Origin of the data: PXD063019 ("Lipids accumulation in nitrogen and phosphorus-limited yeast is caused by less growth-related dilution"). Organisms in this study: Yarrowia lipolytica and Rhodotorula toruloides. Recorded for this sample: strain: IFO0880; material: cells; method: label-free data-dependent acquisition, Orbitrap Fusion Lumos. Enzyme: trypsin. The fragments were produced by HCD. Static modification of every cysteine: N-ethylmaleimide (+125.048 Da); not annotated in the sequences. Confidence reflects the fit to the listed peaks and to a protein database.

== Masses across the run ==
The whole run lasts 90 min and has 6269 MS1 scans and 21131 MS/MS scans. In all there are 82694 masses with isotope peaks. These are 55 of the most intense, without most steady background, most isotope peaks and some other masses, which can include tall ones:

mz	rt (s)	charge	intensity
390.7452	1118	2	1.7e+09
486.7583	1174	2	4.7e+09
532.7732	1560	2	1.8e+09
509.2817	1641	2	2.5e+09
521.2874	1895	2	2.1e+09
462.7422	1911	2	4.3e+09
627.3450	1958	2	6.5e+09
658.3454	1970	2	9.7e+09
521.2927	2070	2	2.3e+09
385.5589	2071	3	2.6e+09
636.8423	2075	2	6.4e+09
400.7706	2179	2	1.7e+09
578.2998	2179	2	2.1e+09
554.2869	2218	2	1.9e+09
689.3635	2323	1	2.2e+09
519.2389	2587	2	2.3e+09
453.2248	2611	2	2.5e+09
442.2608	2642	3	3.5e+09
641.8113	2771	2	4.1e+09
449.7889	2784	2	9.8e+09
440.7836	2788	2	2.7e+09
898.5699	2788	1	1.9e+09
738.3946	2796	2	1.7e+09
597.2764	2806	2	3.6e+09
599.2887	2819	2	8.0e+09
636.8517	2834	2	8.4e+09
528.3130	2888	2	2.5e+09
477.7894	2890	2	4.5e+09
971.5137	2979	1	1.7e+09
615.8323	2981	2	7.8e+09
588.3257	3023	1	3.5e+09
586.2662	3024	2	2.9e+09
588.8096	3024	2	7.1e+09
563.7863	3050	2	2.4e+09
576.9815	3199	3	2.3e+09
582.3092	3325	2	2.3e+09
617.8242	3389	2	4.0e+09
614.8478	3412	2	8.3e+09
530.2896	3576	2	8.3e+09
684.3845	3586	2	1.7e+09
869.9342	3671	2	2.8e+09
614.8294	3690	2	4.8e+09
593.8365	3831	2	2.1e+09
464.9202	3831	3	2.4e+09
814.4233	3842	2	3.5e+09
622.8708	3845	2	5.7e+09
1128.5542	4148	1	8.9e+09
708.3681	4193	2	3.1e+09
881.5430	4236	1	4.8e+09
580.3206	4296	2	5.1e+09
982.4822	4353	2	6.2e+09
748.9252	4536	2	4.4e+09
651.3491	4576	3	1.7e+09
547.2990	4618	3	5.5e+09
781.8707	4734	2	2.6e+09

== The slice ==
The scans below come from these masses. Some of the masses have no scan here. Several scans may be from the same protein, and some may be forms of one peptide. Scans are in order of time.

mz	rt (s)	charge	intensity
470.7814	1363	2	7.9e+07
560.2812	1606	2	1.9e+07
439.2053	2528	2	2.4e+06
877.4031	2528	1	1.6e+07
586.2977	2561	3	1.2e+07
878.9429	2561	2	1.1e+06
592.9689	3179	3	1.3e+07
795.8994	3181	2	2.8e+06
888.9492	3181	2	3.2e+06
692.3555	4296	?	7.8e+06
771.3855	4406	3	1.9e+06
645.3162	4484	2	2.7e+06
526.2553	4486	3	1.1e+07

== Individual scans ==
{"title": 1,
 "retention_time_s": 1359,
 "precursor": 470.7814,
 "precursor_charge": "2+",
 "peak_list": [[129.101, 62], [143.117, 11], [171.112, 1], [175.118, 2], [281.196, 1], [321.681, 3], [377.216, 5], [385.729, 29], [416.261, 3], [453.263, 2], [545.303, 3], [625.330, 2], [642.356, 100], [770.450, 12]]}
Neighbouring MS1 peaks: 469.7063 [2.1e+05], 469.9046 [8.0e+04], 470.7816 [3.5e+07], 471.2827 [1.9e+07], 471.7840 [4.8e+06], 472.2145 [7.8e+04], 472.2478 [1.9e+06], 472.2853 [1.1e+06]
Possible peptides:
1) GIKPEQLR (prob. 99%)
From: Pentafunctional AROM polypeptide (FGENESH: predicted gene_5.443, A0A0K3CEP5)
Peak labels: a2 at 143.117, b2 at 171.112, y1 at 175.118, b3-H2O at 281.196, y5(2+) at 321.681, y6-NH3(2+) at 377.216, y6(2+) at 385.729, y3 at 416.261, y4 at 545.303, y5-NH3 at 625.330, y5 at 642.356, y6 at 770.450

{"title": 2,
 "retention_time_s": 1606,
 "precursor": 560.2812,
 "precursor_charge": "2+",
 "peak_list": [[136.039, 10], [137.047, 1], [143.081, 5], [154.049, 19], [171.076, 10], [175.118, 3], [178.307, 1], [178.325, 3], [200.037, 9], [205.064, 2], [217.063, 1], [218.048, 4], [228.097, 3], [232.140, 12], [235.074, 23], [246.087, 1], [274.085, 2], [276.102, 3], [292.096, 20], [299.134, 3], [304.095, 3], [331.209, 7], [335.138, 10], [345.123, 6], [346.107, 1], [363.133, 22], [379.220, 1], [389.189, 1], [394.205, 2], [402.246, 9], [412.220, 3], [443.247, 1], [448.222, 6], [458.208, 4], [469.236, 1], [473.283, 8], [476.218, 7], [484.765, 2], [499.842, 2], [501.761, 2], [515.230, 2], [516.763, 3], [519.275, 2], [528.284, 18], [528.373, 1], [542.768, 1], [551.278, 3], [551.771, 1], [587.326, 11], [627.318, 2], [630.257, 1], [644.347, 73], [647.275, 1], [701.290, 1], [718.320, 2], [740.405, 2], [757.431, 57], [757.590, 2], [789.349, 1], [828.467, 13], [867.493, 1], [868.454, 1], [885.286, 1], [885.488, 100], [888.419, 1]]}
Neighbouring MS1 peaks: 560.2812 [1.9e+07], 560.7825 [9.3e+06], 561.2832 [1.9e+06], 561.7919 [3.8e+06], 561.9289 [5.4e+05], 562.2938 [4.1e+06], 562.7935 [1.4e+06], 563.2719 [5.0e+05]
Possible peptides:
1) SM(ox)GALGNAAVGR (prob. 99%)
From: Pentafunctional AROM polypeptide (FGENESH: predicted gene_5.443, A0A0K3CEP5)
Peak labels: int(AA) at 143.081, b2-CH4SO at 171.076, y1 at 175.118, int(M(ox)G) at 205.064, b2-H2O at 217.063, b3-CH4SO at 228.097, y2 at 232.140, b2 at 235.074, b3-H2O at 274.085, int(M(ox)GA) at 276.102, b3 at 292.096, b4-CH4SO at 299.134, y3 at 331.209, a4 at 335.138, b4-H2O at 345.123, b4 at 363.133, y8(2+) at 379.220, y4 at 402.246, b5-CH4SO at 412.220, y10(2+) at 443.247, a5 at 448.222, b5-H2O at 458.208, y5 at 473.283, b5 at 476.218, y11-CH4SO(2+) at 484.765, b6-H2O at 515.230, y11(2+) at 516.763, precursor-CH4SO(2+) at 528.284, precursor-H2O(2+) at 551.278, precursor-NH3(2+) at 551.771, y6 at 587.326, y7-NH3 at 627.318, b7-NH3 at 630.257, y7 at 644.347, b7 at 647.275, b8-NH3 at 701.290, b8 at 718.320, y8-NH3 at 740.405, y8 at 757.431, b9 at 789.349, y9 at 828.467, y10-NH3 at 868.454, y10 at 885.488, b10 at 888.419

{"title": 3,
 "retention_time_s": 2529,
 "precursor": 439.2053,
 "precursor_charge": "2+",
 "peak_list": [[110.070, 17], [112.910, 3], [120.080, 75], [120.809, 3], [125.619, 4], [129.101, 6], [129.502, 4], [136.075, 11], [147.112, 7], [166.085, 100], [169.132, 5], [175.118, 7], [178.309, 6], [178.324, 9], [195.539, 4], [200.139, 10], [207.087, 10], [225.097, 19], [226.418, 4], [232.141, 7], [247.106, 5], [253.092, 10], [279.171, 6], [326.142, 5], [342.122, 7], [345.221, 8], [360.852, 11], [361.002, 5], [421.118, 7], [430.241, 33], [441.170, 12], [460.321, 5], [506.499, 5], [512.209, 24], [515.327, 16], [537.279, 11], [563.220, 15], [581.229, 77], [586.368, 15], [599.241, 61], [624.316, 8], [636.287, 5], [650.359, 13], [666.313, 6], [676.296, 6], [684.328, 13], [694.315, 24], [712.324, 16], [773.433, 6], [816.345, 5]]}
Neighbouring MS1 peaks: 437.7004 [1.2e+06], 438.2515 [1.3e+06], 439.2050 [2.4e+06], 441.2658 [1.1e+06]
Possible peptides:
1) HSTDASIF (prob. 99%)
From: Pentafunctional AROM polypeptide (FGENESH: predicted gene_5.443, A0A0K3CEP5)
Peak labels: immonium H at 110.070, immonium F at 120.080, y1 at 166.085, b2-H2O at 207.087, b2 at 225.097, y2 at 279.171, b3 at 326.142, b4 at 441.170, b5 at 512.209, b6-H2O at 581.229, b6 at 599.241, a7 at 684.328, b7-H2O at 694.315, b7 at 712.324

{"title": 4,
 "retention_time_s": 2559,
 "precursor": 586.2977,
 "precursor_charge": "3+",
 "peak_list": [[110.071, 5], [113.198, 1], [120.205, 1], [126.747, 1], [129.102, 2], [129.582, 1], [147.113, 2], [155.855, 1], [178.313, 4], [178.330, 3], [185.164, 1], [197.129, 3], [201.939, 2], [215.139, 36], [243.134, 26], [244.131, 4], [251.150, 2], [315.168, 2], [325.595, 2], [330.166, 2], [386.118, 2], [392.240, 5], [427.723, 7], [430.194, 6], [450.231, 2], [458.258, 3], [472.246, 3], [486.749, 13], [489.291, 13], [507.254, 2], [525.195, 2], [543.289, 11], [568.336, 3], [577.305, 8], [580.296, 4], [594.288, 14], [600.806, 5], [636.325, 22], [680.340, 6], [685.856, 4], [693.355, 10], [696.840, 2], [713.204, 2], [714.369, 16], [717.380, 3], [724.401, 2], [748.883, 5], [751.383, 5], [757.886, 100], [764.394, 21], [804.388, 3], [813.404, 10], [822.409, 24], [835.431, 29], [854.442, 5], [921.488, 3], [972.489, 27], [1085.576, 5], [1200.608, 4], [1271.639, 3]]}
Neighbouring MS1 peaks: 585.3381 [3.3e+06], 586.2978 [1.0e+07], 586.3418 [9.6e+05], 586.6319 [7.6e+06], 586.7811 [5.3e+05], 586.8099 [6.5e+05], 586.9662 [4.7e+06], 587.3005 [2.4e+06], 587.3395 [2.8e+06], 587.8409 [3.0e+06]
Possible peptides:
1) LESGVADIHAAVSGSSTR (prob. 99%)
From: Pentafunctional AROM polypeptide (FGENESH: predicted gene_5.443, A0A0K3CEP5)
Peak labels: immonium H at 110.071, y2-H2O(2+) at 129.582, a2 at 215.139, b2 at 243.134, int(SGV) at 244.131, int(IH) at 251.150, int(SGVA) at 315.168, b3 at 330.166, y4 at 450.231, y10(2+) at 486.749, y5 at 507.254, y11(2+) at 543.289, precursor-H2O(3+) at 580.296, y6 at 594.288, y12(2+) at 600.806, y13(2+) at 636.325, y14(2+) at 685.856, y7 at 693.355, y15(2+) at 714.369, y16-H2O(2+) at 748.883, y16(2+) at 757.886, y8 at 764.394, y17-H2O(2+) at 813.404, y17(2+) at 822.409, y9 at 835.431, y10 at 972.489, y11 at 1085.576, y12 at 1200.608, y13 at 1271.639

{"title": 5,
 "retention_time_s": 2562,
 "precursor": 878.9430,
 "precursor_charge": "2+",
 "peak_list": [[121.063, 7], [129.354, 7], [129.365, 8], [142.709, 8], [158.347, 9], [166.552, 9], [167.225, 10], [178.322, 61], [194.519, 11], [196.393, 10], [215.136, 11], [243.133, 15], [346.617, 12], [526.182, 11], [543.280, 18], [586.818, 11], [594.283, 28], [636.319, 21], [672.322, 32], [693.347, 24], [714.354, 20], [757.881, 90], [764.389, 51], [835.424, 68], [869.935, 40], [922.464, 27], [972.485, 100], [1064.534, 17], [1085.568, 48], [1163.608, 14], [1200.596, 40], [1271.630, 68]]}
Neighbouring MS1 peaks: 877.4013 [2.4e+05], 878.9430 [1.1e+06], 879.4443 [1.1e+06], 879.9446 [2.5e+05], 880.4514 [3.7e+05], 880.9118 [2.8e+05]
The same neutral mass as scan 4, at another charge and at about the same time. Shared peaks include that scan's y8, y9, y10, y11, y12, y13, y13(2+) and y16(2+).
Possible peptides:
1) LESGVADIHAAVSGSSTR (prob. 99%)
From: Pentafunctional AROM polypeptide (FGENESH: predicted gene_5.443, A0A0K3CEP5)
Peak labels: a2 at 215.136, b2 at 243.133, y6 at 594.283, y13(2+) at 636.319, b7 at 672.322, y7 at 693.347, y16(2+) at 757.881, y8 at 764.389, y9 at 835.424, precursor-H2O(2+) at 869.935, b9 at 922.464, y10 at 972.485, b11 at 1064.534, y11 at 1085.568, b12 at 1163.608, y12 at 1200.596, y13 at 1271.630

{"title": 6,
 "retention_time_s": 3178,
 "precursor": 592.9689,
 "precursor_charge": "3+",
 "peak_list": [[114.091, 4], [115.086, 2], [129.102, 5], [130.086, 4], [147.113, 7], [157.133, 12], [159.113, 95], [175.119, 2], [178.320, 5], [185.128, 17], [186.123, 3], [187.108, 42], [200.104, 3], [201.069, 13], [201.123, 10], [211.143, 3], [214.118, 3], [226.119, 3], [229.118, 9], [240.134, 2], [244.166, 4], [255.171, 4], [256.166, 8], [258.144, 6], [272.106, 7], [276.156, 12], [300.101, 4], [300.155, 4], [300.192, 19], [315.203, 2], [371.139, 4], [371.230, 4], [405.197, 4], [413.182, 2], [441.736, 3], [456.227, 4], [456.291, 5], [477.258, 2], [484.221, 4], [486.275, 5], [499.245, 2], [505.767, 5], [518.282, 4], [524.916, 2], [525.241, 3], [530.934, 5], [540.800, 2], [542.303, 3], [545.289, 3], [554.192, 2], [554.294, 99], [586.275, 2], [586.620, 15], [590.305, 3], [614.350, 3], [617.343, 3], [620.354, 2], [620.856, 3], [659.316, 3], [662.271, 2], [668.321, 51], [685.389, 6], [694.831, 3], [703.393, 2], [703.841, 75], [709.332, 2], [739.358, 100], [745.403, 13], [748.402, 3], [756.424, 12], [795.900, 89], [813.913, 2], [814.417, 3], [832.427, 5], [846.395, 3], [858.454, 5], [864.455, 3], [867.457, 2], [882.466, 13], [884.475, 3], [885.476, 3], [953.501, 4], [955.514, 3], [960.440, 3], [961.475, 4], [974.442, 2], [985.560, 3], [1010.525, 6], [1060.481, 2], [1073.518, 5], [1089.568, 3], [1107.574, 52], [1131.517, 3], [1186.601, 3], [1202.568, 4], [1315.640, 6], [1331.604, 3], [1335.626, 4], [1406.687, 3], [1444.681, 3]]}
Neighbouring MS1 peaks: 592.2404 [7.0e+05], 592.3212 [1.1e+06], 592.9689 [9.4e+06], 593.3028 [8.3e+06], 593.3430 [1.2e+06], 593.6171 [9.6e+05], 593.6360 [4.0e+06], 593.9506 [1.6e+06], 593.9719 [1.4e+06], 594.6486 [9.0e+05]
Possible peptides:
1) SVLAACPGAHGAVLEEK (prob. 99%)
From: Pentafunctional AROM polypeptide (FGENESH: predicted gene_5.443, A0A0K3CEP5)
Peak labels: y1-H2O at 129.102, y1-NH3 at 130.086, y1 at 147.113, int(LA-CO) at 157.133, a2 at 159.113, int(LA) at 185.128, b2 at 187.108, int(PGA) at 226.119, int(LAA) at 256.166, y2-H2O at 258.144, int(AC-CO) at 272.106, y2 at 276.156, int(AC) at 300.101, b3 at 300.192, int(AAC) at 371.139, b4 at 371.230, y3 at 405.197, y8(2+) at 441.736, y9(2+) at 477.258, int(LAAC) at 484.221, y10(2+) at 505.767, y4 at 518.282, y15(3+) at 530.934, y11-H2O(2+) at 545.289, y11(2+) at 554.294, y12-H2O(2+) at 659.316, y12(2+) at 668.321, y13-H2O(2+) at 694.831, y13(2+) at 703.841, y14(2+) at 739.358, y7 at 745.403, y15(2+) at 795.900, y8-H2O at 864.455, y8 at 882.466, y9 at 953.501, y10 at 1010.525, y11-H2O at 1089.568, y11 at 1107.574, y12 at 1335.626

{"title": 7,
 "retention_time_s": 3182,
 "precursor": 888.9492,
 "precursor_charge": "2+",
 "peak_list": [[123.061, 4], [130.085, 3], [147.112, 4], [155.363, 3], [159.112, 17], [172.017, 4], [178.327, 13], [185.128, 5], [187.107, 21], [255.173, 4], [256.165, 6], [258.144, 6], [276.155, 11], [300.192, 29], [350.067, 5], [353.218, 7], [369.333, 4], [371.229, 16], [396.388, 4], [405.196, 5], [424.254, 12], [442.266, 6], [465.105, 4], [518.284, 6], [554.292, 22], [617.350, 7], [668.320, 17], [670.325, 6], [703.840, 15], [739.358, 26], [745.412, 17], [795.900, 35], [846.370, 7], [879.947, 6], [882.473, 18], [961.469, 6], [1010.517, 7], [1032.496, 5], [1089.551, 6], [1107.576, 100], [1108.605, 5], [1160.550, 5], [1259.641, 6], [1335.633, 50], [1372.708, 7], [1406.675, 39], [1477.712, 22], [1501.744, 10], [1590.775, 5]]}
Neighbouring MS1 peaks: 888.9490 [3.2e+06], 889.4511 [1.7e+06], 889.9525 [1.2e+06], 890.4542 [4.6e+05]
Same neutral mass as scan 6, in a different charge state and at about the same time. Shared peaks include that scan's y10, y11, y11(2+), y12, y12(2+), y13(2+), y14(2+) and y15(2+).
Possible peptides:
1) SVLAACPGAHGAVLEEK (prob. 99%)
From: Pentafunctional AROM polypeptide (FGENESH: predicted gene_5.443, A0A0K3CEP5)
Peak labels: y1-NH3 at 130.085, y1 at 147.112, a2 at 159.112, int(LA) at 185.128, b2 at 187.107, int(LAA) at 256.165, y2-H2O at 258.144, y2 at 276.155, b3 at 300.192, b4-H2O at 353.218, b4 at 371.229, y3 at 405.196, b5-H2O at 424.254, b5 at 442.266, y4 at 518.284, y11(2+) at 554.292, y5 at 617.350, y12(2+) at 668.320, b6 at 670.325, y13(2+) at 703.840, y14(2+) at 739.358, y7 at 745.412, y15(2+) at 795.900, precursor-H2O(2+) at 879.947, y8 at 882.473, y10 at 1010.517, b10 at 1032.496, y11 at 1107.576, b12 at 1160.550, y12 at 1335.633, b14 at 1372.708, y13 at 1406.675, y14 at 1477.712, b15 at 1501.744, y15 at 1590.775

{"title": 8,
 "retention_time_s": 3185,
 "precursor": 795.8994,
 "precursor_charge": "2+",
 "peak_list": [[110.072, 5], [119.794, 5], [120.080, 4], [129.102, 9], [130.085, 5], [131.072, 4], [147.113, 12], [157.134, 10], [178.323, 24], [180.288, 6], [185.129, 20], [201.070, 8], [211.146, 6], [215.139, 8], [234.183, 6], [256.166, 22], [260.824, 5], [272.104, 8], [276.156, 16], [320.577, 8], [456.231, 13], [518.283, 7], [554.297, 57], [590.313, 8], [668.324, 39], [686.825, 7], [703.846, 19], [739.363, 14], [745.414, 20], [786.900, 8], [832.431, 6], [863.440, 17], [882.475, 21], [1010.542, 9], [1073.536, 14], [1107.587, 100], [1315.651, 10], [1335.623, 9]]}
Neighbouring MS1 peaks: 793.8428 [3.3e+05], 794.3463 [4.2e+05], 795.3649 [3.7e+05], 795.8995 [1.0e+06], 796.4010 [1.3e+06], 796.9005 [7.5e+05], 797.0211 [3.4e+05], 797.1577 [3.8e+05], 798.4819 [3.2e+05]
Against scan 7, the neutral mass is about 186.10 Da lighter. The two peak together, so the shorter may have broken off the longer in the ion source. Recurring here: that scan's y7, y8, y11, y11(2+), y12, y12(2+), y13(2+) and y14(2+). Shifted by that mass: that scan's b4 to 185.129 (b2 here), b5 to 256.166 (b3 here), b15 to 1315.651 (b13 here).
Possible peptides:
1) LAACPGAHGAVLEEK (prob. 99%)
From: Pentafunctional AROM polypeptide (FGENESH: predicted gene_5.443, A0A0K3CEP5)
Peak labels: immonium H at 110.072, y1-H2O at 129.102, y1-NH3 at 130.085, y1 at 147.113, a2 at 157.134, b2 at 185.129, b3 at 256.166, y2 at 276.156, y4 at 518.283, y11(2+) at 554.297, y12(2+) at 668.324, y13(2+) at 703.846, y14(2+) at 739.363, y7 at 745.414, precursor-H2O(2+) at 786.900, y8 at 882.475, y10 at 1010.542, b11 at 1073.536, y11 at 1107.587, b13 at 1315.651, y12 at 1335.623

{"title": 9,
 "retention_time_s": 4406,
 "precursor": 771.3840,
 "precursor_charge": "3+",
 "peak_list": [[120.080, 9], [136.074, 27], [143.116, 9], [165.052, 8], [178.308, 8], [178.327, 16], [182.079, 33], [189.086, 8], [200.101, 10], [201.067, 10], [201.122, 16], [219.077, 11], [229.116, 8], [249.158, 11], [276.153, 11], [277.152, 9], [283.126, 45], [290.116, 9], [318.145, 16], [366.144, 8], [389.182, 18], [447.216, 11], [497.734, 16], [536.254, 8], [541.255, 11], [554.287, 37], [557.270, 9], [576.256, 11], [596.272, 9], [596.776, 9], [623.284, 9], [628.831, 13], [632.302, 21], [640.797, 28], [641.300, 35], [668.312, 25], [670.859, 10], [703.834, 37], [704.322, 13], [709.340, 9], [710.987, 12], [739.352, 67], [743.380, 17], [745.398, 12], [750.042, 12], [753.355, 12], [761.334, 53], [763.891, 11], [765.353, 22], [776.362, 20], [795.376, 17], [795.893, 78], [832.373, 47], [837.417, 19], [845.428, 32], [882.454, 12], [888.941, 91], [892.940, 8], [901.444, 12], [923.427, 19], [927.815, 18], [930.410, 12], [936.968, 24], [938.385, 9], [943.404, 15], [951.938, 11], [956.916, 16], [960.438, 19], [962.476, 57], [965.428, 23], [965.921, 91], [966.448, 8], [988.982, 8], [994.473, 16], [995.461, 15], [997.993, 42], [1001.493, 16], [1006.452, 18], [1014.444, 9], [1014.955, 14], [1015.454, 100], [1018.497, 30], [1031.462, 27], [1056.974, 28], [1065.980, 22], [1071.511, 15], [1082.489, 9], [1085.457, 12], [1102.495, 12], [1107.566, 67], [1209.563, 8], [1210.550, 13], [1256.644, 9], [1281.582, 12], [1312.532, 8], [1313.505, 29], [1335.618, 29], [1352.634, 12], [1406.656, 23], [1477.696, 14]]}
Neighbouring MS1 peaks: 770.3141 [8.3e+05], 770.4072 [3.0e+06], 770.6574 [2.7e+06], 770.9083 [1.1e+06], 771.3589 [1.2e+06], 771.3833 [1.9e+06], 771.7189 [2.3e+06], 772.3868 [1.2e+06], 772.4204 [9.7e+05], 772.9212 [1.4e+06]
Against scan 6, this peptide measures about 535.25 Da heavier. The peaks in common include scan 6's y8, y11, y11(2+), y12, y12(2+), y13(2+), y14(2+) and y15(2+).
Possible peptides:
1) VAM(ox)AFSVLAACPGAHGAVLEEK (prob. 99%)
From: Pentafunctional AROM polypeptide (FGENESH: predicted gene_5.443, A0A0K3CEP5)
Peak labels: immonium F at 120.080, a2 at 143.116, y2 at 276.153, int(AM(ox)A) at 290.116, b3 at 318.145, int(M(ox)AF) at 366.144, b4 at 389.182, b5 at 536.254, y11(2+) at 554.287, b6 at 623.284, y12(2+) at 668.312, y13(2+) at 703.834, y14(2+) at 739.352, y7 at 745.398, precursor-CH4SO(3+) at 750.042, y15(2+) at 795.893, y16(2+) at 845.428, y8 at 882.454, y17(2+) at 888.941, y18(2+) at 962.476, y19-H2O(2+) at 988.982, y19(2+) at 997.993, y20(2+) at 1071.511, y11 at 1107.566, y12 at 1335.618, y13 at 1406.656, y14 at 1477.696

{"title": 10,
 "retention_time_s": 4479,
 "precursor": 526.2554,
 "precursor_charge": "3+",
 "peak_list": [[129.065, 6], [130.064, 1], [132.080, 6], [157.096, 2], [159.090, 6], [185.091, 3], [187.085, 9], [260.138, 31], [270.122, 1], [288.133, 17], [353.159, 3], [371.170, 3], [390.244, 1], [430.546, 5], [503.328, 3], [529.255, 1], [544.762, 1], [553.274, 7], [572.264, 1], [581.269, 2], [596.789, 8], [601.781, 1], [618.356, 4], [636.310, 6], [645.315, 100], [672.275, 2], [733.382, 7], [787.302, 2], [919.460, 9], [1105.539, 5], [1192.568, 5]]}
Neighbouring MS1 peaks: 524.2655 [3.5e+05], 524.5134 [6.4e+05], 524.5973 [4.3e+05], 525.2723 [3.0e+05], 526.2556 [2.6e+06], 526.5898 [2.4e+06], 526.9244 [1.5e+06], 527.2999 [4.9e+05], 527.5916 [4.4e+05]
Possible peptides:
1) TWPSWWDDLSRK (prob. 99%)
From: Pentafunctional AROM polypeptide (FGENESH: predicted gene_5.443, A0A0K3CEP5)
Peak labels: int(PS-CO) at 157.096, immonium W at 159.090, int(PS) at 185.091, a2 at 260.138, b2-H2O at 270.122, b2 at 288.133, int(WPS-H2O) at 353.159, int(WPS) at 371.170, y3 at 390.244, y10(3+) at 430.546, y4 at 503.328, y8-NH3(2+) at 544.762, y8(2+) at 553.274, y9(2+) at 596.789, y5 at 618.356, y10-H2O(2+) at 636.310, y10(2+) at 645.315, int(PSWWD) at 672.275, y6 at 733.382, int(PSWWDD) at 787.302, y7 at 919.460, y8 at 1105.539, y9 at 1192.568

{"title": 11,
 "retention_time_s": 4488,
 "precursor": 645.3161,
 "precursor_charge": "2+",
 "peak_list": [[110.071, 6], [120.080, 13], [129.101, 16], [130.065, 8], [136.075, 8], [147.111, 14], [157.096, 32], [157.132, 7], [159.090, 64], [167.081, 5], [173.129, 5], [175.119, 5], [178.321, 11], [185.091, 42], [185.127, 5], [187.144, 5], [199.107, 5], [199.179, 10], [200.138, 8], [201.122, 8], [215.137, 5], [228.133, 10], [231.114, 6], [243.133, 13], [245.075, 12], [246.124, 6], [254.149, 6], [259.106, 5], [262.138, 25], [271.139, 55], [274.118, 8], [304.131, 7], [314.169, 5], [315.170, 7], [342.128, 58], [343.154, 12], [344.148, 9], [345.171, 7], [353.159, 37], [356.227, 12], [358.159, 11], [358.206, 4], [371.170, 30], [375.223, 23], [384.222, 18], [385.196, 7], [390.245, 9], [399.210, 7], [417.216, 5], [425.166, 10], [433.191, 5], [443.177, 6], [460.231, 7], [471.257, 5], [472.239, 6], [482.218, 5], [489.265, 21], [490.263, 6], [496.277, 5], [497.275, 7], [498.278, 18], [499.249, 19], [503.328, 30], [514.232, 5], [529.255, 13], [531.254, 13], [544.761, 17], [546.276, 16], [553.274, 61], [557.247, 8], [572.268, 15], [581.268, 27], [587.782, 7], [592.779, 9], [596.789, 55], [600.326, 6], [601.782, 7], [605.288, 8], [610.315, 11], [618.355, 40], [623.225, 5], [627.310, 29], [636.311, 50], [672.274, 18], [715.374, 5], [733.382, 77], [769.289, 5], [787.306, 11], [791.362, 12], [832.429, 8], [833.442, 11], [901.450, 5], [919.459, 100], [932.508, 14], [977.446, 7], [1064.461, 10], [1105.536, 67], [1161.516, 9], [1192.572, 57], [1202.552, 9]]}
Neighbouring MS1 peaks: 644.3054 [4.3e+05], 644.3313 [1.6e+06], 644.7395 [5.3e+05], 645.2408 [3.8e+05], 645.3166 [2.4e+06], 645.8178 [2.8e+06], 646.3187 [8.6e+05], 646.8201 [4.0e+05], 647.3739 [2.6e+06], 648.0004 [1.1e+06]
Compared with scan 10, the neutral mass is about 287.13 Da lighter. Shared peaks include scan 10's y4, y5, y6, y7, y8, y8(2+), y9 and y9(2+).
Possible peptides:
1) PSWWDDLSRK (prob. 99%)
From: Pentafunctional AROM polypeptide (FGENESH: predicted gene_5.443, A0A0K3CEP5)
Peak labels: y1-H2O at 129.101, y1 at 147.111, a2 at 157.096, immonium W at 159.090, b2-H2O at 167.081, int(LS-CO) at 173.129, b2 at 185.091, int(LS) at 201.122, int(SW-CO) at 246.124, int(SW) at 274.118, b3-H2O at 353.159, b3 at 371.170, y3 at 390.245, y7(2+) at 460.231, y4 at 503.328, a4 at 529.255, y8-NH3(2+) at 544.761, y8(2+) at 553.274, b4 at 557.247, b9(2+) at 572.268, y9-H2O(2+) at 587.782, y9(2+) at 596.789, y5 at 618.355, precursor-H2O(2+) at 636.311, b5 at 672.274, y6-H2O at 715.374, y6 at 733.382, b6-H2O at 769.289, b6 at 787.306, y7-H2O at 901.450, y7 at 919.459, y8 at 1105.536, y9 at 1192.572

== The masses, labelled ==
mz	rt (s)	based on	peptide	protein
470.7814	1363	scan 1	GIKPEQLR	Pentafunctional AROM polypeptide (A0A0K3CEP5)
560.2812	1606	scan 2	SM(ox)GALGNAAVGR	Pentafunctional AROM polypeptide (A0A0K3CEP5)
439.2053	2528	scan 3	HSTDASIF	Pentafunctional AROM polypeptide (A0A0K3CEP5)
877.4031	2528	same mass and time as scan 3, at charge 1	HSTDASIF	Pentafunctional AROM polypeptide (A0A0K3CEP5)
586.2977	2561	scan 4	LESGVADIHAAVSGSSTR	Pentafunctional AROM polypeptide (A0A0K3CEP5)
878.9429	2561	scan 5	LESGVADIHAAVSGSSTR	Pentafunctional AROM polypeptide (A0A0K3CEP5)
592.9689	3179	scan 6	SVLAACPGAHGAVLEEK	Pentafunctional AROM polypeptide (A0A0K3CEP5)
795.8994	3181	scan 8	LAACPGAHGAVLEEK	Pentafunctional AROM polypeptide (A0A0K3CEP5)
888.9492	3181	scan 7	SVLAACPGAHGAVLEEK	Pentafunctional AROM polypeptide (A0A0K3CEP5)
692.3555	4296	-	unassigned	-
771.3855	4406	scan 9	VAM(ox)AFSVLAACPGAHGAVLEEK	Pentafunctional AROM polypeptide (A0A0K3CEP5)
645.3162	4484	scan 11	PSWWDDLSRK	Pentafunctional AROM polypeptide (A0A0K3CEP5)
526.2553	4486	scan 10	TWPSWWDDLSRK	Pentafunctional AROM polypeptide (A0A0K3CEP5)

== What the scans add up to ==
- Scans 1, 2, 3, 4, 5, 6, 7, 8, 9, 10 and 11: 9 peptides of Pentafunctional AROM polypeptide (FGENESH: predicted gene_5.443, A0A0K3CEP5). These scans cover residues 213-230, 313-324, 808-815, 828-849, 855-866 and 891-898 of its 1635 residues.